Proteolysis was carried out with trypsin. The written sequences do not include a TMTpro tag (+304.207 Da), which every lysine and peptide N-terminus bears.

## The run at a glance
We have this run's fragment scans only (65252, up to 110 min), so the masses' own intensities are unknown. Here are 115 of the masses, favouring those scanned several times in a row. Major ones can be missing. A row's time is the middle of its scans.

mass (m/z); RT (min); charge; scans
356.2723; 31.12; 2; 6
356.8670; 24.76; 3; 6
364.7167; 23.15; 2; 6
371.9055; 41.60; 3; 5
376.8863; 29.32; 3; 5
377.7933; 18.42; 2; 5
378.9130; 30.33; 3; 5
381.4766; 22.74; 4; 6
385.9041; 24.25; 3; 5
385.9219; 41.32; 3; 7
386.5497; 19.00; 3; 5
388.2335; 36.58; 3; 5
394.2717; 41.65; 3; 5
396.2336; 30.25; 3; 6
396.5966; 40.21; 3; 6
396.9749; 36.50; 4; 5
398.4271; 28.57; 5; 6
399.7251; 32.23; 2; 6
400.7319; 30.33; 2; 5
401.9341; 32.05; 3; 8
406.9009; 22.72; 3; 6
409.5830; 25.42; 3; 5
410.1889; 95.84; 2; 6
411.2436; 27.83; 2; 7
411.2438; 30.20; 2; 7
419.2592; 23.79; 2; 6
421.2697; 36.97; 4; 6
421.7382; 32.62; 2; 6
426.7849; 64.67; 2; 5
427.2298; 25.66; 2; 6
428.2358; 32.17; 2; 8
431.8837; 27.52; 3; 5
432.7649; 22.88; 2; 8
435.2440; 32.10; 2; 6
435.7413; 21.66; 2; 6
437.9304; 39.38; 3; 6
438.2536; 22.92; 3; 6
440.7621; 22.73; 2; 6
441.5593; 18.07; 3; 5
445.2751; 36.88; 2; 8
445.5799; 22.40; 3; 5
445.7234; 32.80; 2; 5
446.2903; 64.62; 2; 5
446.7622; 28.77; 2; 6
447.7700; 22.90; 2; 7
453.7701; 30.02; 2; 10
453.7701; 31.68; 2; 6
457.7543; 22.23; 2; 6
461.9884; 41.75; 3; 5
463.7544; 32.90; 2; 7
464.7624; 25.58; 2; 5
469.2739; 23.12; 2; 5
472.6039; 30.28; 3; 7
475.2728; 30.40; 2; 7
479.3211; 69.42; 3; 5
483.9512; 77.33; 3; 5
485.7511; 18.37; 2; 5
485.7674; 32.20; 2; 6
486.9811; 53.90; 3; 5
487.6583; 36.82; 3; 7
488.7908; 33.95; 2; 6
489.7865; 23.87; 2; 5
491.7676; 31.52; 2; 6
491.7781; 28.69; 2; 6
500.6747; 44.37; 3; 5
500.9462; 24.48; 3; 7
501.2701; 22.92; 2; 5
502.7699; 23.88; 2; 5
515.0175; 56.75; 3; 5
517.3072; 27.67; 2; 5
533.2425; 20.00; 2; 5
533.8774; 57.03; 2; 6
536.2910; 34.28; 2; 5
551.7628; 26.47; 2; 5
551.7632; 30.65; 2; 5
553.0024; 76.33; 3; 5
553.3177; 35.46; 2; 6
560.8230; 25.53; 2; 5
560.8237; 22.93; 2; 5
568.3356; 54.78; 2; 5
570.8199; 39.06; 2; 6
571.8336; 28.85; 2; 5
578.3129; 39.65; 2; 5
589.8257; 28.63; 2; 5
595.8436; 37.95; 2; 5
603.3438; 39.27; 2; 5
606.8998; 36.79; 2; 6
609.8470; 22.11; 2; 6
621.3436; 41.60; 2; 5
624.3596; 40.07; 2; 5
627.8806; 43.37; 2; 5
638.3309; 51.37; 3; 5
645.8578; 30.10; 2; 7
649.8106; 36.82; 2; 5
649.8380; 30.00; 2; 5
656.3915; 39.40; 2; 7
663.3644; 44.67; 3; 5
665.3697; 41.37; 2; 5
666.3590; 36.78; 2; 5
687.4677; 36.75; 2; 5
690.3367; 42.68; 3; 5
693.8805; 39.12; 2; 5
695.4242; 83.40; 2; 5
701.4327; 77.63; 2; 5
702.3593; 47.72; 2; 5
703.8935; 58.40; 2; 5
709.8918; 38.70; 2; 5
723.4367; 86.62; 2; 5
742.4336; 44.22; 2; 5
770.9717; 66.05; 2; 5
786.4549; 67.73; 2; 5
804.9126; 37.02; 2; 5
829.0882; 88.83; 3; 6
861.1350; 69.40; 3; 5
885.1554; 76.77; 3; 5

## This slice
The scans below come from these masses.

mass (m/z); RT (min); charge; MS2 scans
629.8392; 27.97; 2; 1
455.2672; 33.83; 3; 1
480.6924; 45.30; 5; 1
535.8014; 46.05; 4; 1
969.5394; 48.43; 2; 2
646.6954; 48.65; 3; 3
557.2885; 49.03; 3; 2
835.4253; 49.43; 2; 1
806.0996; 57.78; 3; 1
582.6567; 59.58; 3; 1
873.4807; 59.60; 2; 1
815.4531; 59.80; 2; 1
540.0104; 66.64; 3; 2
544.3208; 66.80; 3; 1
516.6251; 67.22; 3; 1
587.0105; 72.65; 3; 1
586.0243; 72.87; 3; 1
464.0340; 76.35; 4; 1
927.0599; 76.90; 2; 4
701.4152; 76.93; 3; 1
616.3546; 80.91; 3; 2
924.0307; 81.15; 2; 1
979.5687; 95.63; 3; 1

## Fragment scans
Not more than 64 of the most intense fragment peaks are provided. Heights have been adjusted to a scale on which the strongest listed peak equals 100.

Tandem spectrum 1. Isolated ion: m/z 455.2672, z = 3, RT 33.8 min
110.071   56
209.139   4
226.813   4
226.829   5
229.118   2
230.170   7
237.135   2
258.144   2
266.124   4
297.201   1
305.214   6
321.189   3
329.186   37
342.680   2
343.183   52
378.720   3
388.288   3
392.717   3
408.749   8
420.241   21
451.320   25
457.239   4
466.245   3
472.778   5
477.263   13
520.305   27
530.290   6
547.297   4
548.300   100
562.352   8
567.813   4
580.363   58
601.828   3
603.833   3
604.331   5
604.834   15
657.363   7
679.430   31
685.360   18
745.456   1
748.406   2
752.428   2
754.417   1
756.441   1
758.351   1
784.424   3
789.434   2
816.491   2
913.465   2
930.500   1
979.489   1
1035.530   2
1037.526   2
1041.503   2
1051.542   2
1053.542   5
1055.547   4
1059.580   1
Candidate sequences:
1. N[Deamidated]GAHVEK, 0.98
Identified fragments:
110.071   56 <immonium H>
209.139   4 <int HV-CO>
226.813   4 <n/a>
226.829   5 <n/a>
229.118   2 <int VE>
230.170   7 <n/a>
237.135   2 <int HV>
258.144   2 <n/a>
266.124   4 <int GAH>
297.201   1 <n/a>
305.214   6 <intact tag>
321.189   3 <n/a>
329.186   37 <n/a>
342.680   2 <n/a>
343.183   52 <b4++>
378.720   3 <n/a>
388.288   3 <n/a>
392.717   3 <b5++>
408.749   8 <y4++>
420.241   21 <b1+>
451.320   25 <y1+>
457.239   4 <b6++>
466.245   3 <n/a>
472.778   5 <y6++>
477.263   13 <b2+>
520.305   27 <a3+>
530.290   6 <b3-H2O+>
547.297   4 <n/a>
548.300   100 <b3+>
562.352   8 <y2-H2O+>
567.813   4 <n/a>
580.363   58 <y2+>
601.828   3 <n/a>
603.833   3 <n/a>
604.331   5 <n/a>
604.834   15 <n/a>
657.363   7 <a4+>
679.430   31 <y3+>
685.360   18 <b4+>
745.456   1 <n/a>
748.406   2 <n/a>
752.428   2 <n/a>
754.417   1 <n/a>
756.441   1 <n/a>
758.351   1 <n/a>
784.424   3 <b5+>
789.434   2 <n/a>
816.491   2 <y4+>
913.465   2 <b6+>
930.500   1 <n/a>
979.489   1 <n/a>
1035.530   2 <n/a>
1037.526   2 <n/a>
1041.503   2 <n/a>
1051.542   2 <n/a>
1053.542   5 <n/a>
1055.547   4 <n/a>
1059.580   1 <n/a>

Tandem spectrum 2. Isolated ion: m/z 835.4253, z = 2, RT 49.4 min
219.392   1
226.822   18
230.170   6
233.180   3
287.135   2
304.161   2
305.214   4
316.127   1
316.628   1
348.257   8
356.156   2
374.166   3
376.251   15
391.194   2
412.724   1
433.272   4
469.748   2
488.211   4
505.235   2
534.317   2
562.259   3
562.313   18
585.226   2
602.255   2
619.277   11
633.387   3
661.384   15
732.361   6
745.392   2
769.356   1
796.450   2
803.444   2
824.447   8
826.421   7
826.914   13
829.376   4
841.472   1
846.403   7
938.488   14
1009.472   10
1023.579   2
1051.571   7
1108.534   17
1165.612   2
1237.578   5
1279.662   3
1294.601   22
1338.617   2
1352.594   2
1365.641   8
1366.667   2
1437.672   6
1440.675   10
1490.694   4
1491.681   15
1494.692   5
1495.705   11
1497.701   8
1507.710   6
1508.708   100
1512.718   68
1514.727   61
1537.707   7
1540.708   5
Candidate sequences:
1. AGEVYNLGGNSER, 0.99
Identified fragments:
219.392   1 <n/a>
226.822   18 <n/a>
230.170   6 <n/a>
233.180   3 <n/a>
287.135   2 <y2-NH3+>
304.161   2 <y2+>
305.214   4 <intact tag>
316.127   1 <int GGNS>
316.628   1 <n/a>
348.257   8 <a1+>
356.156   2 <n/a>
374.166   3 <y3-NH3+>
376.251   15 <b1+>
391.194   2 <y3+>
412.724   1 <n/a>
433.272   4 <b2+>
469.748   2 <n/a>
488.211   4 <y4-NH3+>
505.235   2 <y4+>
534.317   2 <a3+>
562.259   3 <y5+>
562.313   18 <b3+>
585.226   2 <n/a>
602.255   2 <y6-NH3+>
619.277   11 <y6+>
633.387   3 <a4+>
661.384   15 <b4+>
732.361   6 <y7+>
745.392   2 <n/a>
769.356   1 <n/a>
796.450   2 <a5+>
803.444   2 <n/a>
824.447   8 <b5+>
826.421   7 <p-H2O++>
826.914   13 <p-NH3++>
829.376   4 <y8-NH3+>
841.472   1 <n/a>
846.403   7 <y8+>
938.488   14 <b6+>
1009.472   10 <y9+>
1023.579   2 <a7+>
1051.571   7 <b7+>
1108.534   17 <y10+>
1165.612   2 <b9+>
1237.578   5 <y11+>
1279.662   3 <b10+>
1294.601   22 <y12+>
1338.617   2 <n/a>
1352.594   2 <n/a>
1365.641   8 <n/a>
1366.667   2 <n/a>
1437.672   6 <n/a>
1440.675   10 <n/a>
1490.694   4 <n/a>
1491.681   15 <n/a>
1494.692   5 <n/a>
1495.705   11 <n/a>
1497.701   8 <n/a>
1507.710   6 <n/a>
1508.708   100 <n/a>
1512.718   68 <n/a>
1514.727   61 <n/a>
1537.707   7 <n/a>
1540.708   5 <n/a>

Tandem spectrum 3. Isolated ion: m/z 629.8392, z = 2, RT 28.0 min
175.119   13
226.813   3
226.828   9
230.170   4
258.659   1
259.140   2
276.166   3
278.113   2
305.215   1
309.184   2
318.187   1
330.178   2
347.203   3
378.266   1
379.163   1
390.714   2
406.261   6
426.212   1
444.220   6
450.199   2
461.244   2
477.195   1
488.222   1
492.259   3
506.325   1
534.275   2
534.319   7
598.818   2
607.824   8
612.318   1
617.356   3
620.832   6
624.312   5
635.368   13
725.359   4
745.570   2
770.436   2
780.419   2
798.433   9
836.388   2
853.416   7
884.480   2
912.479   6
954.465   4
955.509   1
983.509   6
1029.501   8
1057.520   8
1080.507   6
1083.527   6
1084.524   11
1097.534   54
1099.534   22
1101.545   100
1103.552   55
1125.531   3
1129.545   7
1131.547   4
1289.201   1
Candidate sequences:
1. TQTYNATR, 0.99
Identified fragments:
175.119   13 <y1+>
226.813   3 <n/a>
226.828   9 <n/a>
230.170   4 <n/a>
258.659   1 <n/a>
259.140   2 <y2-NH3+>
276.166   3 <y2+>
278.113   2 <n/a>
305.215   1 <intact tag>
309.184   2 <n/a>
318.187   1 <n/a>
330.178   2 <y3-NH3+>
347.203   3 <y3+>
378.266   1 <a1+>
379.163   1 <int TYN>
390.714   2 <n/a>
406.261   6 <b1+>
426.212   1 <n/a>
444.220   6 <y4-NH3+>
450.199   2 <int TYNA>
461.244   2 <y4+>
477.195   1 <n/a>
488.222   1 <n/a>
492.259   3 <n/a>
506.325   1 <a2+>
534.275   2 <n/a>
534.319   7 <b2+>
598.818   2 <n/a>
607.824   8 <n/a>
612.318   1 <n/a>
617.356   3 <b3-H2O+>
620.832   6 <p-H2O++>
624.312   5 <y5+>
635.368   13 <b3+>
725.359   4 <y6+>
745.570   2 <n/a>
770.436   2 <a4+>
780.419   2 <b4-H2O+>
798.433   9 <b4+>
836.388   2 <y7-NH3+>
853.416   7 <y7+>
884.480   2 <a5+>
912.479   6 <b5+>
954.465   4 <n/a>
955.509   1 <a6+>
983.509   6 <b6+>
1029.501   8 <n/a>
1057.520   8 <n/a>
1080.507   6 <n/a>
1083.527   6 <n/a>
1084.524   11 <n/a>
1097.534   54 <n/a>
1099.534   22 <n/a>
1101.545   100 <n/a>
1103.552   55 <n/a>
1125.531   3 <n/a>
1129.545   7 <n/a>
1131.547   4 <n/a>
1289.201   1 <n/a>

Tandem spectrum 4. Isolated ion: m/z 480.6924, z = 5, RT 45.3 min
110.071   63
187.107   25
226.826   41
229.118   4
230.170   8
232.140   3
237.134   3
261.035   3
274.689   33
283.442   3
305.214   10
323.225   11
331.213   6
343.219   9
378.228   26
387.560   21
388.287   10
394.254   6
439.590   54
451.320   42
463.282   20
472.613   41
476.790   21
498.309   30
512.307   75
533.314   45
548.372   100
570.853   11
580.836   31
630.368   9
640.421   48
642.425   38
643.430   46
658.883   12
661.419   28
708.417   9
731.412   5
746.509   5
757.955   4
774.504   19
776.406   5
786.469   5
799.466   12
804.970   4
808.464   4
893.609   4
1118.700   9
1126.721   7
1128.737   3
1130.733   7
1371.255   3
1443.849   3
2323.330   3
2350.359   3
Candidate sequences: unknown

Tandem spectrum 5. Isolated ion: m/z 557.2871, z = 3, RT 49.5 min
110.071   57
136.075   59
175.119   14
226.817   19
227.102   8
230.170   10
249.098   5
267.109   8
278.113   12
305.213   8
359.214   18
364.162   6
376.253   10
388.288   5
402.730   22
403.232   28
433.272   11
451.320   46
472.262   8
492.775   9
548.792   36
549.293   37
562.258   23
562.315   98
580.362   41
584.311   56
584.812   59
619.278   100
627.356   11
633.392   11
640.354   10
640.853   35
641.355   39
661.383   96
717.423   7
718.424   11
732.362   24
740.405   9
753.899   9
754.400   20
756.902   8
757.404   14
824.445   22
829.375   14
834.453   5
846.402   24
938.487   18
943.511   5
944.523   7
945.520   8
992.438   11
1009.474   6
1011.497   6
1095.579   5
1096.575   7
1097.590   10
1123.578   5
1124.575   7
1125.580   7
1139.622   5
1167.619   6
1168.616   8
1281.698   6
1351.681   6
The same neutral mass as scan 2, at another charge and at about the same time. Shared peaks include scan 2's b4+, b5+, b6+, y5+, y6+, y7+, y8+ and y9+.
Candidate sequences:
1. AGEVYNLGGNSER, 0.99
Identified fragments:
110.071   57 <n/a>
136.075   59 <immonium Y>
175.119   14 <y1+>
226.817   19 <n/a>
227.102   8 <n/a>
230.170   10 <n/a>
249.098   5 <n/a>
267.109   8 <n/a>
278.113   12 <int YN>
305.213   8 <intact tag>
359.214   18 <n/a>
364.162   6 <n/a>
376.253   10 <b1+>
388.288   5 <n/a>
402.730   22 <n/a>
403.232   28 <n/a>
433.272   11 <b2+>
451.320   46 <n/a>
472.262   8 <n/a>
492.775   9 <n/a>
548.792   36 <n/a>
549.293   37 <n/a>
562.258   23 <y5+>
562.315   98 <b3+>
580.362   41 <n/a>
584.311   56 <n/a>
584.812   59 <n/a>
619.278   100 <y6+>
627.356   11 <n/a>
633.392   11 <a4+>
640.354   10 <n/a>
640.853   35 <n/a>
641.355   39 <n/a>
661.383   96 <b4+>
717.423   7 <n/a>
718.424   11 <n/a>
732.362   24 <y7+>
740.405   9 <n/a>
753.899   9 <n/a>
754.400   20 <n/a>
756.902   8 <n/a>
757.404   14 <n/a>
824.445   22 <b5+>
829.375   14 <y8-NH3+>
834.453   5 <n/a>
846.402   24 <y8+>
938.487   18 <b6+>
943.511   5 <n/a>
944.523   7 <n/a>
945.520   8 <n/a>
992.438   11 <y9-NH3+>
1009.474   6 <y9+>
1011.497   6 <n/a>
1095.579   5 <n/a>
1096.575   7 <n/a>
1097.590   10 <n/a>
1123.578   5 <n/a>
1124.575   7 <n/a>
1125.580   7 <n/a>
1139.622   5 <n/a>
1167.619   6 <n/a>
1168.616   8 <n/a>
1281.698   6 <n/a>
1351.681   6 <n/a>

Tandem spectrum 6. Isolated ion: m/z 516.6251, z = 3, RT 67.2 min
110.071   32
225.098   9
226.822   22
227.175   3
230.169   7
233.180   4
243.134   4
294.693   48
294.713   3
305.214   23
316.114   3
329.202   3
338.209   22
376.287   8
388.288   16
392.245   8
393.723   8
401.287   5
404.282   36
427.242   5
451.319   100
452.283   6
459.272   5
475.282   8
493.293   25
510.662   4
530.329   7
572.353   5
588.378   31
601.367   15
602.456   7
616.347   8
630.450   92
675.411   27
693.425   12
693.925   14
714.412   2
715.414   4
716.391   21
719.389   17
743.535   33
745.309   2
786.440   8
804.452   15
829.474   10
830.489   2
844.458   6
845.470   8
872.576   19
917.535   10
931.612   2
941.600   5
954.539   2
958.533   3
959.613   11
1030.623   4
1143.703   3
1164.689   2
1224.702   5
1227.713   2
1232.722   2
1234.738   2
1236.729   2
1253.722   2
Candidate sequences:
1. STPELDAEILR, 0.90
Identified fragments:
110.071   32 <n/a>
225.098   9 <n/a>
226.822   22 <n/a>
227.175   3 <n/a>
230.169   7 <n/a>
233.180   4 <n/a>
243.134   4 <n/a>
294.693   48 <n/a>
294.713   3 <n/a>
305.214   23 <intact tag>
316.114   3 <n/a>
329.202   3 <n/a>
338.209   22 <n/a>
376.287   8 <n/a>
388.288   16 <n/a>
392.245   8 <b1+>
393.723   8 <n/a>
401.287   5 <y3+>
404.282   36 <n/a>
427.242   5 <n/a>
451.319   100 <n/a>
452.283   6 <n/a>
459.272   5 <n/a>
475.282   8 <b2-H2O+>
493.293   25 <b2+>
510.662   4 <n/a>
530.329   7 <y4+>
572.353   5 <n/a>
588.378   31 <n/a>
601.367   15 <y5+>
602.456   7 <n/a>
616.347   8 <n/a>
630.450   92 <n/a>
675.411   27 <n/a>
693.425   12 <n/a>
693.925   14 <n/a>
714.412   2 <n/a>
715.414   4 <n/a>
716.391   21 <y6+>
719.389   17 <b4+>
743.535   33 <n/a>
745.309   2 <n/a>
786.440   8 <n/a>
804.452   15 <n/a>
829.474   10 <y7+>
830.489   2 <n/a>
844.458   6 <n/a>
845.470   8 <n/a>
872.576   19 <n/a>
917.535   10 <n/a>
931.612   2 <n/a>
941.600   5 <n/a>
954.539   2 <n/a>
958.533   3 <n/a>
959.613   11 <n/a>
1030.623   4 <n/a>
1143.703   3 <n/a>
1164.689   2 <n/a>
1224.702   5 <n/a>
1227.713   2 <n/a>
1232.722   2 <n/a>
1234.738   2 <n/a>
1236.729   2 <n/a>
1253.722   2 <n/a>
Further peaks fit a co-eluting peptide: VLLLESHK (3+), giving y1+ (451.32); y2+ (588.38); b3+ (630.45); y3+ (675.41); b4+ (743.54); y4+ (804.45); b5+ (872.58); y5+ (917.54); b6+ (959.61); y6+ (1030.62); y7+ (1143.70)

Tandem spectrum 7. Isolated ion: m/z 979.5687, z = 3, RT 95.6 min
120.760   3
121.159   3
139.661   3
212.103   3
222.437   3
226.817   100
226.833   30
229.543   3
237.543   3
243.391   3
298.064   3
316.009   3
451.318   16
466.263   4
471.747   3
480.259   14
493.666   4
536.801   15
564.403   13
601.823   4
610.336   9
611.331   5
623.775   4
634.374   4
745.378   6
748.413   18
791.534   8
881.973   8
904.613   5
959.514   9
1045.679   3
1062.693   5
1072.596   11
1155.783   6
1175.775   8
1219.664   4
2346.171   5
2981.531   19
Candidate sequences:
1. SIENPNIFVETNVLGTLNLLK, 0.99
Identified fragments:
120.760   3 <n/a>
121.159   3 <n/a>
139.661   3 <n/a>
212.103   3 <n/a>
222.437   3 <n/a>
226.817   100 <n/a>
226.833   30 <n/a>
229.543   3 <n/a>
237.543   3 <n/a>
243.391   3 <n/a>
298.064   3 <n/a>
316.009   3 <n/a>
451.318   16 <y1+>
466.263   4 <n/a>
471.747   3 <n/a>
480.259   14 <n/a>
493.666   4 <n/a>
536.801   15 <n/a>
564.403   13 <y2+>
601.823   4 <n/a>
610.336   9 <n/a>
611.331   5 <n/a>
623.775   4 <n/a>
634.374   4 <b3+>
745.378   6 <n/a>
748.413   18 <b4+>
791.534   8 <y4+>
881.973   8 <n/a>
904.613   5 <y5+>
959.514   9 <b6+>
1045.679   3 <n/a>
1062.693   5 <y7+>
1072.596   11 <b7+>
1155.783   6 <n/a>
1175.775   8 <y8+>
1219.664   4 <b8+>
2346.171   5 <n/a>
2981.531   19 <n/a>

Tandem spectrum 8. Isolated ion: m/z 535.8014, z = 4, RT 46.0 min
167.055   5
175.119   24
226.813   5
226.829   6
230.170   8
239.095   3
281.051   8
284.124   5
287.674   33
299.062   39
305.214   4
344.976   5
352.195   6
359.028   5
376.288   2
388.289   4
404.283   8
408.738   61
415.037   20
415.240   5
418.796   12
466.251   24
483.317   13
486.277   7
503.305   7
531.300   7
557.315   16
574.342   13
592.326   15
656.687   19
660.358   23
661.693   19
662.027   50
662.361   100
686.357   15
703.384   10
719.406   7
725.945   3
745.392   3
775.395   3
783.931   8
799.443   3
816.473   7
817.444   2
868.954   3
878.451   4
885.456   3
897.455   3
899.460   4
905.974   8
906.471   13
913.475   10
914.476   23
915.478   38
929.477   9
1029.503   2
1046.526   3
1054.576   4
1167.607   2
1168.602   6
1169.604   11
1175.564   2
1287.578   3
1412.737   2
Candidate sequences:
1. VKEEDDIEAATRR, 0.99
Identified fragments:
167.055   5 <n/a>
175.119   24 <y1+>
226.813   5 <n/a>
226.829   6 <n/a>
230.170   8 <n/a>
239.095   3 <n/a>
281.051   8 <n/a>
284.124   5 <n/a>
287.674   33 <y5++>
299.062   39 <n/a>
305.214   4 <intact tag>
344.976   5 <n/a>
352.195   6 <y6++>
359.028   5 <n/a>
376.288   2 <a1+>
388.289   4 <n/a>
404.283   8 <b1+>
408.738   61 <y7++>
415.037   20 <n/a>
415.240   5 <y3-NH3+>
418.796   12 <b2++>
466.251   24 <y8++>
483.317   13 <b3++>
486.277   7 <y4-NH3+>
503.305   7 <y4+>
531.300   7 <p-H2O++++>
557.315   16 <y5-NH3+>
574.342   13 <y5+>
592.326   15 <n/a>
656.687   19 <n/a>
660.358   23 <n/a>
661.693   19 <n/a>
662.027   50 <n/a>
662.361   100 <n/a>
686.357   15 <y6-NH3+>
703.384   10 <y6+>
719.406   7 <b7++>
725.945   3 <n/a>
745.392   3 <n/a>
775.395   3 <n/a>
783.931   8 <b8++>
799.443   3 <y7-NH3+>
816.473   7 <y7+>
817.444   2 <n/a>
868.954   3 <y12++>
878.451   4 <n/a>
885.456   3 <n/a>
897.455   3 <n/a>
899.460   4 <n/a>
905.974   8 <n/a>
906.471   13 <n/a>
913.475   10 <n/a>
914.476   23 <y8-NH3+>
915.478   38 <n/a>
929.477   9 <n/a>
1029.503   2 <y9-NH3+>
1046.526   3 <y9+>
1054.576   4 <n/a>
1167.607   2 <n/a>
1168.602   6 <n/a>
1169.604   11 <n/a>
1175.564   2 <y10+>
1287.578   3 <y11-NH3+>
1412.737   2 <n/a>

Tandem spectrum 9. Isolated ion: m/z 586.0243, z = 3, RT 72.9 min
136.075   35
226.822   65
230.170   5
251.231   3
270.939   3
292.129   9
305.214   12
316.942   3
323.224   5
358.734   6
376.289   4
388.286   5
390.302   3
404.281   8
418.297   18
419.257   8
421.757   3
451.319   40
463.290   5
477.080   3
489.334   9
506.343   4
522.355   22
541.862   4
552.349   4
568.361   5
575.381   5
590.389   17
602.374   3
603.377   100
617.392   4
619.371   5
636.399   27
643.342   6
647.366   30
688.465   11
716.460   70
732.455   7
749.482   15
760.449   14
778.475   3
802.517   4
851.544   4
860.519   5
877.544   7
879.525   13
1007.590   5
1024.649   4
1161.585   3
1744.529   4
Candidate sequences:
1. IANIYQLNAK, 0.99
Identified fragments:
136.075   35 <immonium Y>
226.822   65 <n/a>
230.170   5 <n/a>
251.231   3 <n/a>
270.939   3 <n/a>
292.129   9 <int YQ>
305.214   12 <intact tag>
316.942   3 <n/a>
323.224   5 <n/a>
358.734   6 <n/a>
376.289   4 <n/a>
388.286   5 <n/a>
390.302   3 <a1+>
404.281   8 <n/a>
418.297   18 <b1+>
419.257   8 <n/a>
421.757   3 <n/a>
451.319   40 <y1+>
463.290   5 <n/a>
477.080   3 <n/a>
489.334   9 <b2+>
506.343   4 <n/a>
522.355   22 <y2+>
541.862   4 <n/a>
552.349   4 <n/a>
568.361   5 <n/a>
575.381   5 <a3+>
590.389   17 <n/a>
602.374   3 <n/a>
603.377   100 <b3+>
617.392   4 <n/a>
619.371   5 <y3-NH3+>
636.399   27 <y3+>
643.342   6 <n/a>
647.366   30 <n/a>
688.465   11 <a4+>
716.460   70 <b4+>
732.455   7 <y4-NH3+>
749.482   15 <y4+>
760.449   14 <n/a>
778.475   3 <n/a>
802.517   4 <n/a>
851.544   4 <n/a>
860.519   5 <y5-NH3+>
877.544   7 <y5+>
879.525   13 <b5+>
1007.590   5 <b6+>
1024.649   4 <n/a>
1161.585   3 <n/a>
1744.529   4 <n/a>

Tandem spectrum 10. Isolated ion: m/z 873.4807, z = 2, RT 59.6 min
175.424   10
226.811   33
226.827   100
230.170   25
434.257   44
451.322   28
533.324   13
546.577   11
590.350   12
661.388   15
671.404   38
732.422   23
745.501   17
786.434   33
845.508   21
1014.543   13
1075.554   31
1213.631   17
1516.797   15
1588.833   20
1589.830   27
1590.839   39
Candidate sequences:
1. EVGAALDDGYK, 0.99
Identified fragments:
175.424   10 <n/a>
226.811   33 <n/a>
226.827   100 <n/a>
230.170   25 <n/a>
434.257   44 <b1+>
451.322   28 <y1+>
533.324   13 <b2+>
546.577   11 <n/a>
590.350   12 <b3+>
661.388   15 <b4+>
671.404   38 <y3+>
732.422   23 <b5+>
745.501   17 <n/a>
786.434   33 <y4+>
845.508   21 <b6+>
1014.543   13 <y6+>
1075.554   31 <b8+>
1213.631   17 <y9+>
1516.797   15 <n/a>
1588.833   20 <n/a>
1589.830   27 <n/a>
1590.839   39 <n/a>

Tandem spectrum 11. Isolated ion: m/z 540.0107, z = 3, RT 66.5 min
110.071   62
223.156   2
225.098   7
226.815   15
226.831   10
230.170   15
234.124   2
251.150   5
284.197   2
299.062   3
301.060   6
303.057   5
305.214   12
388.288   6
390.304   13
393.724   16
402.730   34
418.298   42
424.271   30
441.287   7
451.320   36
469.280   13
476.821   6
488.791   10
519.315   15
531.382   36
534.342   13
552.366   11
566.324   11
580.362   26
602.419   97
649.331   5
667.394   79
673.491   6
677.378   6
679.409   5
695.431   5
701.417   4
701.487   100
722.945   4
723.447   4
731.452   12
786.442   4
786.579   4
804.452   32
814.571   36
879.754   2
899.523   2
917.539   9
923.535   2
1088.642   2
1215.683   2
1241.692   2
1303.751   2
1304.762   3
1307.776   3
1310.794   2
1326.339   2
Candidate sequences:
1. IIAVIHSEK, 0.99
Identified fragments:
110.071   62 <immonium H>
223.156   2 <int IH-CO>
225.098   7 <int HS>
226.815   15 <n/a>
226.831   10 <n/a>
230.170   15 <n/a>
234.124   2 <n/a>
251.150   5 <int IH>
284.197   2 <int IAV>
299.062   3 <n/a>
301.060   6 <n/a>
303.057   5 <n/a>
305.214   12 <intact tag>
388.288   6 <n/a>
390.304   13 <a1+>
393.724   16 <y4-H2O++>
402.730   34 <y4++>
418.298   42 <b1+>
424.271   30 <n/a>
441.287   7 <n/a>
451.320   36 <y1+>
469.280   13 <n/a>
476.821   6 <n/a>
488.791   10 <n/a>
519.315   15 <n/a>
531.382   36 <b2+>
534.342   13 <n/a>
552.366   11 <n/a>
566.324   11 <n/a>
580.362   26 <y2+>
602.419   97 <b3+>
649.331   5 <n/a>
667.394   79 <y3+>
673.491   6 <a4+>
677.378   6 <n/a>
679.409   5 <n/a>
695.431   5 <n/a>
701.417   4 <n/a>
701.487   100 <b4+>
722.945   4 <n/a>
723.447   4 <n/a>
731.452   12 <n/a>
786.442   4 <y4-H2O+>
786.579   4 <a5+>
804.452   32 <y4+>
814.571   36 <b5+>
879.754   2 <n/a>
899.523   2 <y5-H2O+>
917.539   9 <y5+>
923.535   2 <n/a>
1088.642   2 <n/a>
1215.683   2 <n/a>
1241.692   2 <n/a>
1303.751   2 <n/a>
1304.762   3 <n/a>
1307.776   3 <n/a>
1310.794   2 <n/a>
1326.339   2 <n/a>

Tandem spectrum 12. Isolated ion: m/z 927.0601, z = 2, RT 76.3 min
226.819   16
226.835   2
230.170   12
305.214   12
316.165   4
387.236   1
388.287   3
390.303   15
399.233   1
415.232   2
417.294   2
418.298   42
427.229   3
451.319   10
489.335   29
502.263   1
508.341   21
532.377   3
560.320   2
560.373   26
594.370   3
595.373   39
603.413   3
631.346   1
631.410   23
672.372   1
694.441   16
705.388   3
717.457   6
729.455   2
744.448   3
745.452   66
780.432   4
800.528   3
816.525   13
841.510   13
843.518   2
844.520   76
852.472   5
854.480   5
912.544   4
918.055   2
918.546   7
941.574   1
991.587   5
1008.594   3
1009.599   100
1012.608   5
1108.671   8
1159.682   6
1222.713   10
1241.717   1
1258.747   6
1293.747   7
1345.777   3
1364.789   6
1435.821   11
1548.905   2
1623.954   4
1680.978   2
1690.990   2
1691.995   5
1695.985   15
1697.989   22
Candidate sequences:
1. IAAANVPAFVSGK, 0.99
Identified fragments:
226.819   16 <n/a>
226.835   2 <n/a>
230.170   12 <n/a>
305.214   12 <intact tag>
316.165   4 <int PAF>
387.236   1 <n/a>
388.287   3 <n/a>
390.303   15 <a1+>
399.233   1 <n/a>
415.232   2 <int VPAF>
417.294   2 <n/a>
418.298   42 <b1+>
427.229   3 <n/a>
451.319   10 <y1+>
489.335   29 <b2+>
502.263   1 <int PAFVS>
508.341   21 <y2+>
532.377   3 <a3+>
560.320   2 <n/a>
560.373   26 <b3+>
594.370   3 <n/a>
595.373   39 <y3+>
603.413   3 <a4+>
631.346   1 <n/a>
631.410   23 <b4+>
672.372   1 <n/a>
694.441   16 <y4+>
705.388   3 <n/a>
717.457   6 <a5+>
729.455   2 <n/a>
744.448   3 <n/a>
745.452   66 <b5+>
780.432   4 <n/a>
800.528   3 <n/a>
816.525   13 <a6+>
841.510   13 <y5+>
843.518   2 <n/a>
844.520   76 <b6+>
852.472   5 <n/a>
854.480   5 <n/a>
912.544   4 <y6+>
918.055   2 <p-H2O++>
918.546   7 <p-NH3++>
941.574   1 <b7+>
991.587   5 <y7-H2O+>
1008.594   3 <n/a>
1009.599   100 <y7+>
1012.608   5 <b8+>
1108.671   8 <y8+>
1159.682   6 <b9+>
1222.713   10 <y9+>
1241.717   1 <b10-NH3+>
1258.747   6 <b10+>
1293.747   7 <y10+>
1345.777   3 <b11+>
1364.789   6 <y11+>
1435.821   11 <y12+>
1548.905   2 <n/a>
1623.954   4 <n/a>
1680.978   2 <n/a>
1690.990   2 <n/a>
1691.995   5 <n/a>
1695.985   15 <n/a>
1697.989   22 <n/a>

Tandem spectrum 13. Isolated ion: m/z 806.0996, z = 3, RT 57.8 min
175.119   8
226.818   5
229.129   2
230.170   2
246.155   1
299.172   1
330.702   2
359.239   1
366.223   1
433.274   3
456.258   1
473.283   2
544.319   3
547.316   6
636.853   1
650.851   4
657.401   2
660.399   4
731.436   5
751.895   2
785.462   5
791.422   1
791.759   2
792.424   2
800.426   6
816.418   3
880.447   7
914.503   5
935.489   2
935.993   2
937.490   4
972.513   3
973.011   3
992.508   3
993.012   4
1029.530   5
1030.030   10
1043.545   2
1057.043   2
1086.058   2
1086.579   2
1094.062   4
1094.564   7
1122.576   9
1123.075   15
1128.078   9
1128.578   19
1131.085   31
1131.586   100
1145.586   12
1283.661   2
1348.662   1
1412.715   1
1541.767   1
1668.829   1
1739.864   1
Candidate sequences:
1. QNLAQQERTEEQLANIAR, 0.99
Identified fragments:
175.119   8 <y1+>
226.818   5 <n/a>
229.129   2 <y2-NH3+>
230.170   2 <n/a>
246.155   1 <y2+>
299.172   1 <int NLA>
330.702   2 <n/a>
359.239   1 <y3+>
366.223   1 <n/a>
433.274   3 <b1+>
456.258   1 <y4-NH3+>
473.283   2 <y4+>
544.319   3 <y5+>
547.316   6 <b2+>
636.853   1 <b8++>
650.851   4 <y11++>
657.401   2 <y6+>
660.399   4 <b3+>
731.436   5 <b4+>
751.895   2 <b10++>
785.462   5 <y7+>
791.422   1 <n/a>
791.759   2 <n/a>
792.424   2 <n/a>
800.426   6 <p-NH3+++>
816.418   3 <b11++>
880.447   7 <b12++>
914.503   5 <y8+>
935.489   2 <y16++>
935.993   2 <y16++ isotope>
937.490   4 <n/a>
972.513   3 <b14++>
973.011   3 <b14++ isotope>
992.508   3 <y17++>
993.012   4 <y17++ isotope>
1029.530   5 <b15++>
1030.030   10 <b15++ isotope>
1043.545   2 <y9+>
1057.043   2 <n/a>
1086.058   2 <n/a>
1086.579   2 <n/a>
1094.062   4 <n/a>
1094.564   7 <n/a>
1122.576   9 <n/a>
1123.075   15 <n/a>
1128.078   9 <n/a>
1128.578   19 <n/a>
1131.085   31 <n/a>
1131.586   100 <n/a>
1145.586   12 <n/a>
1283.661   2 <y11-NH3+>
1348.662   1 <n/a>
1412.715   1 <y12-NH3+>
1541.767   1 <n/a>
1668.829   1 <y14-NH3+>
1739.864   1 <y15-NH3+>

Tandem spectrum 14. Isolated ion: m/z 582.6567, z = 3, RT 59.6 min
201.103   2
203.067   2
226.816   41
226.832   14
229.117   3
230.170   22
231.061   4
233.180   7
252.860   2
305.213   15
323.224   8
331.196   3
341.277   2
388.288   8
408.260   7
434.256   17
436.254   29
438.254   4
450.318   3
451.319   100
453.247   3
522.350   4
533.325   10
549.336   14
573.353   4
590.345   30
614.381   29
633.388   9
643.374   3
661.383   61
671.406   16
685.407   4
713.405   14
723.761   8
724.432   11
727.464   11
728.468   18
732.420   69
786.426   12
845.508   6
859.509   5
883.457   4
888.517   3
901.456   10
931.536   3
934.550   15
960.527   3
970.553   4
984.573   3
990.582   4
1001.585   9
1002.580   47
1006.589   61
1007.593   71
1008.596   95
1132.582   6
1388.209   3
Same neutral mass as scan 10, at another charge and at about the same time. Shared peaks include scan 10's b2+, b3+, b4+, b5+, b6+, y1+, y3+ and y4+.
Candidate sequences:
1. EVGAALDDGYK, 0.99
Identified fragments:
201.103   2 <n/a>
203.067   2 <n/a>
226.816   41 <n/a>
226.832   14 <n/a>
229.117   3 <n/a>
230.170   22 <n/a>
231.061   4 <n/a>
233.180   7 <n/a>
252.860   2 <n/a>
305.213   15 <intact tag>
323.224   8 <n/a>
331.196   3 <n/a>
341.277   2 <n/a>
388.288   8 <n/a>
408.260   7 <n/a>
434.256   17 <b1+>
436.254   29 <n/a>
438.254   4 <n/a>
450.318   3 <n/a>
451.319   100 <y1+>
453.247   3 <n/a>
522.350   4 <n/a>
533.325   10 <b2+>
549.336   14 <n/a>
573.353   4 <n/a>
590.345   30 <b3+>
614.381   29 <y2+>
633.388   9 <a4+>
643.374   3 <b4-H2O+>
661.383   61 <b4+>
671.406   16 <y3+>
685.407   4 <n/a>
713.405   14 <n/a>
723.761   8 <n/a>
724.432   11 <n/a>
727.464   11 <n/a>
728.468   18 <n/a>
732.420   69 <b5+>
786.426   12 <y4+>
845.508   6 <b6+>
859.509   5 <n/a>
883.457   4 <n/a>
888.517   3 <n/a>
901.456   10 <y5+>
931.536   3 <n/a>
934.550   15 <n/a>
960.527   3 <b7+>
970.553   4 <n/a>
984.573   3 <n/a>
990.582   4 <n/a>
1001.585   9 <n/a>
1002.580   47 <n/a>
1006.589   61 <n/a>
1007.593   71 <n/a>
1008.596   95 <n/a>
1132.582   6 <b9+>
1388.209   3 <n/a>

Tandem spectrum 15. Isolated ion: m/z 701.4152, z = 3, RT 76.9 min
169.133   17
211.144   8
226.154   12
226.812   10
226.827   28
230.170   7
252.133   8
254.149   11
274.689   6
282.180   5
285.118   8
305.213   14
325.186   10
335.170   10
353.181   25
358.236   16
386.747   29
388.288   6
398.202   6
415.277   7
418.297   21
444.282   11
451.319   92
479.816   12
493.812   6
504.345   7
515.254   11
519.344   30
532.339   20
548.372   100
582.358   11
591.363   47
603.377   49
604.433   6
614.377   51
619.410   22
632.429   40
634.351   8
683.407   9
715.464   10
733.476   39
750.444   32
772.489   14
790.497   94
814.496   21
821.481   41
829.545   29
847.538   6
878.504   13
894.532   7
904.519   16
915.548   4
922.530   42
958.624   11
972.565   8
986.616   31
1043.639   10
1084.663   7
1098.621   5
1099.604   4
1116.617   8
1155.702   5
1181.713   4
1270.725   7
Candidate sequences:
1. LTITGPVGSGTLSYK, 0.99
Identified fragments:
169.133   17 <n/a>
211.144   8 <n/a>
226.154   12 <n/a>
226.812   10 <n/a>
226.827   28 <n/a>
230.170   7 <n/a>
252.133   8 <n/a>
254.149   11 <int GPV>
274.689   6 <n/a>
282.180   5 <n/a>
285.118   8 <n/a>
305.213   14 <intact tag>
325.186   10 <n/a>
335.170   10 <n/a>
353.181   25 <n/a>
358.236   16 <n/a>
386.747   29 <n/a>
388.288   6 <n/a>
398.202   6 <int PVGSG>
415.277   7 <n/a>
418.297   21 <b1+>
444.282   11 <n/a>
451.319   92 <y1+>
479.816   12 <n/a>
493.812   6 <n/a>
504.345   7 <n/a>
515.254   11 <n/a>
519.344   30 <b2+>
532.339   20 <n/a>
548.372   100 <n/a>
582.358   11 <n/a>
591.363   47 <n/a>
603.377   49 <n/a>
604.433   6 <a3+>
614.377   51 <y2+>
619.410   22 <n/a>
632.429   40 <b3+>
634.351   8 <n/a>
683.407   9 <y3-H2O+>
715.464   10 <b4-H2O+>
733.476   39 <b4+>
750.444   32 <n/a>
772.489   14 <b5-H2O+>
790.497   94 <b5+>
814.496   21 <y4+>
821.481   41 <n/a>
829.545   29 <n/a>
847.538   6 <n/a>
878.504   13 <n/a>
894.532   7 <n/a>
904.519   16 <n/a>
915.548   4 <y5+>
922.530   42 <n/a>
958.624   11 <a7+>
972.565   8 <y6+>
986.616   31 <b7+>
1043.639   10 <b8+>
1084.663   7 <n/a>
1098.621   5 <n/a>
1099.604   4 <n/a>
1116.617   8 <y8+>
1155.702   5 <n/a>
1181.713   4 <n/a>
1270.725   7 <b11-H2O+>

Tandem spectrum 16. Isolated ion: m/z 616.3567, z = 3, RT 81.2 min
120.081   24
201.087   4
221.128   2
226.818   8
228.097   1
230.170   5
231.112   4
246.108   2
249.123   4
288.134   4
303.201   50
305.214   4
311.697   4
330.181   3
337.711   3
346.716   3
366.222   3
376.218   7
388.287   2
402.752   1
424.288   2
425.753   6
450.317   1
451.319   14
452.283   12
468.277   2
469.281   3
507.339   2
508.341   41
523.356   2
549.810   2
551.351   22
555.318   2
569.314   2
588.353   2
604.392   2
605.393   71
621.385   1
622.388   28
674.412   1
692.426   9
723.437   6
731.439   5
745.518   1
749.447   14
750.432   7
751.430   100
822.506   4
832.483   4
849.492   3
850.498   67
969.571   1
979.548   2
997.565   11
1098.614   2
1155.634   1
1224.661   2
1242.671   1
Candidate sequences:
1. FVAEVFTGSPGK, 0.99
Identified fragments:
120.081   24 <immonium F>
201.087   4 <int AE>
221.128   2 <int FT-CO>
226.818   8 <n/a>
228.097   1 <int TGS-H2O>
230.170   5 <n/a>
231.112   4 <int FT-H2O>
246.108   2 <int TGS>
249.123   4 <int FT>
288.134   4 <n/a>
303.201   50 <y3++>
305.214   4 <intact tag>
311.697   4 <n/a>
330.181   3 <n/a>
337.711   3 <y4-H2O++>
346.716   3 <y4++>
366.222   3 <y5-H2O++>
376.218   7 <n/a>
388.287   2 <n/a>
402.752   1 <n/a>
424.288   2 <a1+>
425.753   6 <y6++>
450.317   1 <n/a>
451.319   14 <y1+>
452.283   12 <b1+>
468.277   2 <n/a>
469.281   3 <n/a>
507.339   2 <n/a>
508.341   41 <y2+>
523.356   2 <a2+>
549.810   2 <n/a>
551.351   22 <b2+>
555.318   2 <n/a>
569.314   2 <n/a>
588.353   2 <n/a>
604.392   2 <n/a>
605.393   71 <y3+>
621.385   1 <n/a>
622.388   28 <b3+>
674.412   1 <y4-H2O+>
692.426   9 <y4+>
723.437   6 <a4+>
731.439   5 <y5-H2O+>
745.518   1 <n/a>
749.447   14 <y5+>
750.432   7 <n/a>
751.430   100 <b4+>
822.506   4 <a5+>
832.483   4 <b5-H2O+>
849.492   3 <n/a>
850.498   67 <b5+>
969.571   1 <a6+>
979.548   2 <b6-H2O+>
997.565   11 <b6+>
1098.614   2 <b7+>
1155.634   1 <b8+>
1224.661   2 <b9-H2O+>
1242.671   1 <b9+>

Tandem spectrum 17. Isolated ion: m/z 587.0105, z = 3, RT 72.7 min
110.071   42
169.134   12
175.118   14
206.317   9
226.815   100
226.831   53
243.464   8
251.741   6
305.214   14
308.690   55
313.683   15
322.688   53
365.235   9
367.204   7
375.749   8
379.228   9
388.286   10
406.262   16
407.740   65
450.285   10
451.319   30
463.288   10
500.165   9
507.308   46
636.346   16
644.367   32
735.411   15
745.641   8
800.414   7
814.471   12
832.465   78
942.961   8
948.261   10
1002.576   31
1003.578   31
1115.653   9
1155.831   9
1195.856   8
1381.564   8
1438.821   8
Candidate sequences:
1. TTHLGLPVFNTVR, 0.99
Identified fragments:
110.071   42 <immonium H>
169.134   12 <n/a>
175.118   14 <y1+>
206.317   9 <n/a>
226.815   100 <n/a>
226.831   53 <n/a>
243.464   8 <n/a>
251.741   6 <n/a>
305.214   14 <intact tag>
308.690   55 <n/a>
313.683   15 <b3-H2O++>
322.688   53 <b3++>
365.235   9 <n/a>
367.204   7 <n/a>
375.749   8 <n/a>
379.228   9 <b4++>
388.286   10 <n/a>
406.262   16 <b1+>
407.740   65 <b5++>
450.285   10 <n/a>
451.319   30 <n/a>
463.288   10 <n/a>
500.165   9 <n/a>
507.308   46 <b2+>
636.346   16 <y5+>
644.367   32 <b3+>
735.411   15 <y6+>
745.641   8 <n/a>
800.414   7 <n/a>
814.471   12 <b5+>
832.465   78 <y7+>
942.961   8 <n/a>
948.261   10 <n/a>
1002.576   31 <y9+>
1003.578   31 <y9+ isotope>
1115.653   9 <y10+>
1155.831   9 <n/a>
1195.856   8 <n/a>
1381.564   8 <n/a>
1438.821   8 <n/a>

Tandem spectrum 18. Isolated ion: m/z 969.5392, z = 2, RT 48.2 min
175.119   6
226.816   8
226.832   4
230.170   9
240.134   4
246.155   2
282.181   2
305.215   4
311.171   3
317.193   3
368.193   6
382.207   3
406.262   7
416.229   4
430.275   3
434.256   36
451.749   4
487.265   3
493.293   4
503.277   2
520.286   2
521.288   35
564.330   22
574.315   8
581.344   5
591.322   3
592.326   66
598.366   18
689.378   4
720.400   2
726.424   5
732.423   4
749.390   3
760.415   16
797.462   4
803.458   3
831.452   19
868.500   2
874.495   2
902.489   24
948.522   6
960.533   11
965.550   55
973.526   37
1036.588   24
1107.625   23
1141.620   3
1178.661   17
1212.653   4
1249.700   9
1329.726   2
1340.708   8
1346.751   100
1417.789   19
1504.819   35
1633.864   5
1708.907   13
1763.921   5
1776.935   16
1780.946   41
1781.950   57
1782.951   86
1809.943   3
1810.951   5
Candidate sequences:
1. ESAPAAAAPAAQPALAAR, 0.99
Identified fragments:
175.119   6 <y1+>
226.816   8 <n/a>
226.832   4 <n/a>
230.170   9 <n/a>
240.134   4 <int APA>
246.155   2 <y2+>
282.181   2 <int PAL>
305.215   4 <intact tag>
311.171   3 <int APAA>
317.193   3 <y3+>
368.193   6 <int PAAQ>
382.207   3 <int PAAAA>
406.262   7 <a1+>
416.229   4 <n/a>
430.275   3 <y4+>
434.256   36 <b1+>
451.749   4 <n/a>
487.265   3 <n/a>
493.293   4 <a2+>
503.277   2 <b2-H2O+>
520.286   2 <n/a>
521.288   35 <b2+>
564.330   22 <a3+>
574.315   8 <b3-H2O+>
581.344   5 <y6-NH3+>
591.322   3 <n/a>
592.326   66 <b3+>
598.366   18 <y6+>
689.378   4 <b4+>
720.400   2 <n/a>
726.424   5 <y7+>
732.423   4 <a5+>
749.390   3 <n/a>
760.415   16 <b5+>
797.462   4 <y8+>
803.458   3 <a6+>
831.452   19 <b6+>
868.500   2 <y9+>
874.495   2 <a7+>
902.489   24 <b7+>
948.522   6 <y10-NH3+>
960.533   11 <p-H2O++>
965.550   55 <y10+>
973.526   37 <b8+>
1036.588   24 <y11+>
1107.625   23 <y12+>
1141.620   3 <b10+>
1178.661   17 <y13+>
1212.653   4 <b11+>
1249.700   9 <y14+>
1329.726   2 <y15-NH3+>
1340.708   8 <b12+>
1346.751   100 <y15+>
1417.789   19 <y16+>
1504.819   35 <y17+>
1633.864   5 <n/a>
1708.907   13 <n/a>
1763.921   5 <n/a>
1776.935   16 <n/a>
1780.946   41 <n/a>
1781.950   57 <n/a>
1782.951   86 <n/a>
1809.943   3 <n/a>
1810.951   5 <n/a>

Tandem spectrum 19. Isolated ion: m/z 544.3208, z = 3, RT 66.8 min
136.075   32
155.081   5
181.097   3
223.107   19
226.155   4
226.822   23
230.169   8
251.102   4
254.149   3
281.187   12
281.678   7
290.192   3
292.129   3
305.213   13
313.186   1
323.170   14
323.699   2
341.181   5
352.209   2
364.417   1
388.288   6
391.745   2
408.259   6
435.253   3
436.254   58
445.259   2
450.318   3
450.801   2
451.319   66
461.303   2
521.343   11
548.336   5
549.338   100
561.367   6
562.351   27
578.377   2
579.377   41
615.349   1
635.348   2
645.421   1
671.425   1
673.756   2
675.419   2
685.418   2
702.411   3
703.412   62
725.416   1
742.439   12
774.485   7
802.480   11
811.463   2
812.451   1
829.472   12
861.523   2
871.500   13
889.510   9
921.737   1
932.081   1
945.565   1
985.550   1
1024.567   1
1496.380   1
Candidate sequences:
1. MIPGVSYQK, 0.99
Identified fragments:
136.075   32 <immonium Y>
155.081   5 <int PG>
181.097   3 <n/a>
223.107   19 <int SY-CO>
226.155   4 <n/a>
226.822   23 <n/a>
230.169   8 <n/a>
251.102   4 <int SY>
254.149   3 <int PGV>
281.187   12 <n/a>
281.678   7 <y2-NH3++>
290.192   3 <y2++>
292.129   3 <int YQ>
305.213   13 <intact tag>
313.186   1 <n/a>
323.170   14 <n/a>
323.699   2 <n/a>
341.181   5 <int PGVS>
352.209   2 <n/a>
364.417   1 <n/a>
388.288   6 <n/a>
391.745   2 <n/a>
408.259   6 <a1+>
435.253   3 <n/a>
436.254   58 <b1+>
445.259   2 <n/a>
450.318   3 <n/a>
450.801   2 <n/a>
451.319   66 <y1+>
461.303   2 <n/a>
521.343   11 <a2+>
548.336   5 <n/a>
549.338   100 <b2+>
561.367   6 <y2-H2O+>
562.351   27 <y2-NH3+>
578.377   2 <n/a>
579.377   41 <y2+>
615.349   1 <n/a>
635.348   2 <n/a>
645.421   1 <n/a>
671.425   1 <n/a>
673.756   2 <n/a>
675.419   2 <a4+>
685.418   2 <n/a>
702.411   3 <n/a>
703.412   62 <b4+>
725.416   1 <y3-NH3+>
742.439   12 <y3+>
774.485   7 <a5+>
802.480   11 <b5+>
811.463   2 <y4-H2O+>
812.451   1 <y4-NH3+>
829.472   12 <y4+>
861.523   2 <n/a>
871.500   13 <b6-H2O+>
889.510   9 <b6+>
921.737   1 <n/a>
932.081   1 <n/a>
945.565   1 <n/a>
985.550   1 <n/a>
1024.567   1 <n/a>
1496.380   1 <n/a>

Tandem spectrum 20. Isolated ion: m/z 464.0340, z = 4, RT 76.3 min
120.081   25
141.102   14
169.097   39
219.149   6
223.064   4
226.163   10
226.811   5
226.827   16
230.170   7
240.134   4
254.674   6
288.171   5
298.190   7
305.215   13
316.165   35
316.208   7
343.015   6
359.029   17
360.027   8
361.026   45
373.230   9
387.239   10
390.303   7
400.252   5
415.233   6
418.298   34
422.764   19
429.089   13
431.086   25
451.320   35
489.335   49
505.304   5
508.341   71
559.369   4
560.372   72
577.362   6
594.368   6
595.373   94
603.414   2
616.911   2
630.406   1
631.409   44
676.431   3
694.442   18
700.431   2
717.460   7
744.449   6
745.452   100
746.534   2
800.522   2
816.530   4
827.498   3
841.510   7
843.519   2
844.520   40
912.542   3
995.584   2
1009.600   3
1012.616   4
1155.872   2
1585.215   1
The same neutral mass as scan 12, at another charge and at about the same time. Shared peaks include scan 12's b8+, y1+, y2+, y3+, y4+, y5+, y6+ and y7+.
Candidate sequences:
1. IAAANVPAFVSGK, 0.99
Identified fragments:
120.081   25 <immonium F>
141.102   14 <int PA-CO>
169.097   39 <int PA>
219.149   6 <n/a>
223.064   4 <n/a>
226.163   10 <y1++>
226.811   5 <n/a>
226.827   16 <n/a>
230.170   7 <n/a>
240.134   4 <n/a>
254.674   6 <y2++>
288.171   5 <n/a>
298.190   7 <y3++>
305.215   13 <intact tag>
316.165   35 <int PAF>
316.208   7 <n/a>
343.015   6 <n/a>
359.029   17 <n/a>
360.027   8 <n/a>
361.026   45 <n/a>
373.230   9 <n/a>
387.239   10 <n/a>
390.303   7 <a1+>
400.252   5 <n/a>
415.233   6 <int VPAF>
418.298   34 <b1+>
422.764   19 <n/a>
429.089   13 <n/a>
431.086   25 <n/a>
451.320   35 <y1+>
489.335   49 <b2+>
505.304   5 <y7++>
508.341   71 <y2+>
559.369   4 <n/a>
560.372   72 <b3+>
577.362   6 <y3-H2O+>
594.368   6 <n/a>
595.373   94 <y3+>
603.414   2 <a4+>
616.911   2 <n/a>
630.406   1 <n/a>
631.409   44 <b4+>
676.431   3 <y4-H2O+>
694.442   18 <y4+>
700.431   2 <n/a>
717.460   7 <a5+>
744.449   6 <n/a>
745.452   100 <b5+>
746.534   2 <n/a>
800.522   2 <n/a>
816.530   4 <a6+>
827.498   3 <b6-NH3+>
841.510   7 <y5+>
843.519   2 <n/a>
844.520   40 <b6+>
912.542   3 <y6+>
995.584   2 <b8-NH3+>
1009.600   3 <y7+>
1012.616   4 <b8+>
1155.872   2 <n/a>
1585.215   1 <n/a>

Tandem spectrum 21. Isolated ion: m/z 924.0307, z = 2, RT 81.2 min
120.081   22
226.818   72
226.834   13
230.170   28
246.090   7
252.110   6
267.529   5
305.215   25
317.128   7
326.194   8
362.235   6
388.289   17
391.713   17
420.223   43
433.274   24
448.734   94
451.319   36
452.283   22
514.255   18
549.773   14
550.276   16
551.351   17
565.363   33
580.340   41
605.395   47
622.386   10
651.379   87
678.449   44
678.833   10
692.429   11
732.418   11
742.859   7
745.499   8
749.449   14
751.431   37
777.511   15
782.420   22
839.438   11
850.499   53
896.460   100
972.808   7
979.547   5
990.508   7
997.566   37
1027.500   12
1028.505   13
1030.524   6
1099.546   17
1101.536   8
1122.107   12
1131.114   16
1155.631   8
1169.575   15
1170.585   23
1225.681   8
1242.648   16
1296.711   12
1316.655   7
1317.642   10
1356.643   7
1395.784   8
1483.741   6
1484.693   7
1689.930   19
Same neutral mass as scan 16, at another charge and at about the same time. Shared peaks include scan 16's b4+, b5+, b6+, b8+, y1+, y3+, y4+ and y5+.
Candidate sequences:
1. FVAEVFTGSPGK, 0.99
Identified fragments:
120.081   22 <immonium F>
226.818   72 <n/a>
226.834   13 <n/a>
230.170   28 <n/a>
246.090   7 <n/a>
252.110   6 <n/a>
267.529   5 <n/a>
305.215   25 <intact tag>
317.128   7 <n/a>
326.194   8 <n/a>
362.235   6 <n/a>
388.289   17 <n/a>
391.713   17 <n/a>
420.223   43 <n/a>
433.274   24 <n/a>
448.734   94 <n/a>
451.319   36 <y1+>
452.283   22 <b1+>
514.255   18 <n/a>
549.773   14 <n/a>
550.276   16 <n/a>
551.351   17 <b2+>
565.363   33 <n/a>
580.340   41 <n/a>
605.395   47 <y3+>
622.386   10 <b3+>
651.379   87 <n/a>
678.449   44 <n/a>
678.833   10 <n/a>
692.429   11 <y4+>
732.418   11 <y5-NH3+>
742.859   7 <n/a>
745.499   8 <n/a>
749.449   14 <y5+>
751.431   37 <b4+>
777.511   15 <n/a>
782.420   22 <n/a>
839.438   11 <n/a>
850.499   53 <b5+>
896.460   100 <n/a>
972.808   7 <n/a>
979.547   5 <b6-H2O+>
990.508   7 <n/a>
997.566   37 <b6+>
1027.500   12 <n/a>
1028.505   13 <n/a>
1030.524   6 <n/a>
1099.546   17 <n/a>
1101.536   8 <n/a>
1122.107   12 <n/a>
1131.114   16 <n/a>
1155.631   8 <b8+>
1169.575   15 <n/a>
1170.585   23 <n/a>
1225.681   8 <y9+>
1242.648   16 <n/a>
1296.711   12 <y10+>
1316.655   7 <n/a>
1317.642   10 <n/a>
1356.643   7 <n/a>
1395.784   8 <y11+>
1483.741   6 <n/a>
1484.693   7 <n/a>
1689.930   19 <n/a>

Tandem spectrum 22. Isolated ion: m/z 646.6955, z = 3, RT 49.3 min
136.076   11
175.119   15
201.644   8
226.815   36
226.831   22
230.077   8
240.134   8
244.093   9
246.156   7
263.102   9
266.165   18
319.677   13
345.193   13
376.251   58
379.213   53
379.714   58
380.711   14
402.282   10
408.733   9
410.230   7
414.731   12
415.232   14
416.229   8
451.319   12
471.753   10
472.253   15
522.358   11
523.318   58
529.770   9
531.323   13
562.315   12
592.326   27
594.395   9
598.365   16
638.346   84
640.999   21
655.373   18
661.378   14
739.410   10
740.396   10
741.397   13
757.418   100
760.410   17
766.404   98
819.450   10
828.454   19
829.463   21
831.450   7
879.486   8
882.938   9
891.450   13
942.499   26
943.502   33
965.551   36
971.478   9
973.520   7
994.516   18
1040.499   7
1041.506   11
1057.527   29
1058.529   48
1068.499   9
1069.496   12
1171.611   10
The same neutral mass as scan 18, at another charge. The peaks in common include that scan's b3+, b5+, b6+, b8+, y1+, y2+, y6+ and y10+.
Candidate sequences:
1. ESAPAAAAPAAQPALAAR, 0.90
Identified fragments:
136.076   11 <n/a>
175.119   15 <y1+>
201.644   8 <n/a>
226.815   36 <n/a>
226.831   22 <n/a>
230.077   8 <n/a>
240.134   8 <n/a>
244.093   9 <n/a>
246.156   7 <y2+>
263.102   9 <n/a>
266.165   18 <n/a>
319.677   13 <n/a>
345.193   13 <n/a>
376.251   58 <n/a>
379.213   53 <n/a>
379.714   58 <n/a>
380.711   14 <n/a>
402.282   10 <n/a>
408.733   9 <n/a>
410.230   7 <n/a>
414.731   12 <n/a>
415.232   14 <n/a>
416.229   8 <n/a>
451.319   12 <n/a>
471.753   10 <n/a>
472.253   15 <n/a>
522.358   11 <n/a>
523.318   58 <n/a>
529.770   9 <n/a>
531.323   13 <n/a>
562.315   12 <n/a>
592.326   27 <b3+>
594.395   9 <n/a>
598.365   16 <y6+>
638.346   84 <n/a>
640.999   21 <n/a>
655.373   18 <n/a>
661.378   14 <n/a>
739.410   10 <n/a>
740.396   10 <n/a>
741.397   13 <n/a>
757.418   100 <n/a>
760.410   17 <b5+>
766.404   98 <n/a>
819.450   10 <n/a>
828.454   19 <n/a>
829.463   21 <n/a>
831.450   7 <b6+>
879.486   8 <n/a>
882.938   9 <n/a>
891.450   13 <n/a>
942.499   26 <n/a>
943.502   33 <n/a>
965.551   36 <y10+>
971.478   9 <n/a>
973.520   7 <b8+>
994.516   18 <n/a>
1040.499   7 <n/a>
1041.506   11 <n/a>
1057.527   29 <n/a>
1058.529   48 <n/a>
1068.499   9 <n/a>
1069.496   12 <n/a>
1171.611   10 <n/a>

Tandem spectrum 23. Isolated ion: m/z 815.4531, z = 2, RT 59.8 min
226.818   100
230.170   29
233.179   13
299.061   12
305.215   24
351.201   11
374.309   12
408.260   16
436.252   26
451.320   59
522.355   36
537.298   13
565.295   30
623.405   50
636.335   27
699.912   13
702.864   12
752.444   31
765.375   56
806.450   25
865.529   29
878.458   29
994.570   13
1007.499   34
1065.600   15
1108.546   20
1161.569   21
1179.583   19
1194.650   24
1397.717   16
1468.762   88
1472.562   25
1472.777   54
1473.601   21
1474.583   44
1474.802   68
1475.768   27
Candidate sequences:
1. MEAELETAK, 0.99
Identified fragments:
226.818   100 <n/a>
230.170   29 <n/a>
233.179   13 <n/a>
299.061   12 <n/a>
305.215   24 <intact tag>
351.201   11 <n/a>
374.309   12 <n/a>
408.260   16 <a1+>
436.252   26 <b1+>
451.320   59 <y1+>
522.355   36 <y2+>
537.298   13 <a2+>
565.295   30 <b2+>
623.405   50 <y3+>
636.335   27 <b3+>
699.912   13 <n/a>
702.864   12 <n/a>
752.444   31 <y4+>
765.375   56 <b4+>
806.450   25 <p-H2O++>
865.529   29 <y5+>
878.458   29 <b5+>
994.570   13 <y6+>
1007.499   34 <b6+>
1065.600   15 <y7+>
1108.546   20 <b7+>
1161.569   21 <b8-H2O+>
1179.583   19 <b8+>
1194.650   24 <y8+>
1397.717   16 <n/a>
1468.762   88 <n/a>
1472.562   25 <n/a>
1472.777   54 <n/a>
1473.601   21 <n/a>
1474.583   44 <n/a>
1474.802   68 <n/a>
1475.768   27 <n/a>

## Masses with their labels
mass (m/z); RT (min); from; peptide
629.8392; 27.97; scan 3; TQTYNATR
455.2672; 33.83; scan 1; N[Deamidated]GAHVEK
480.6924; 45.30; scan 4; unassigned
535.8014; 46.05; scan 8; VKEEDDIEAATRR
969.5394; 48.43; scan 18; ESAPAAAAPAAQPALAAR
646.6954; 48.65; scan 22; ESAPAAAAPAAQPALAAR
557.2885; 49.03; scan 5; AGEVYNLGGNSER
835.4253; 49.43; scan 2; AGEVYNLGGNSER
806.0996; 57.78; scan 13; QNLAQQERTEEQLANIAR
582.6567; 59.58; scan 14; EVGAALDDGYK
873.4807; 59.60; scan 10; EVGAALDDGYK
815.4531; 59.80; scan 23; MEAELETAK
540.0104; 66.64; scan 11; IIAVIHSEK
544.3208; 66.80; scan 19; MIPGVSYQK
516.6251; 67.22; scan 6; STPELDAEILR
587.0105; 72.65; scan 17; TTHLGLPVFNTVR
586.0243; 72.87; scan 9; IANIYQLNAK
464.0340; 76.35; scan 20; IAAANVPAFVSGK
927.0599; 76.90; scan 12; IAAANVPAFVSGK
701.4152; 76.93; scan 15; LTITGPVGSGTLSYK
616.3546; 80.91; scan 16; FVAEVFTGSPGK
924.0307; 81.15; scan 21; FVAEVFTGSPGK
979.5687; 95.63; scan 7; SIENPNIFVETNVLGTLNLLK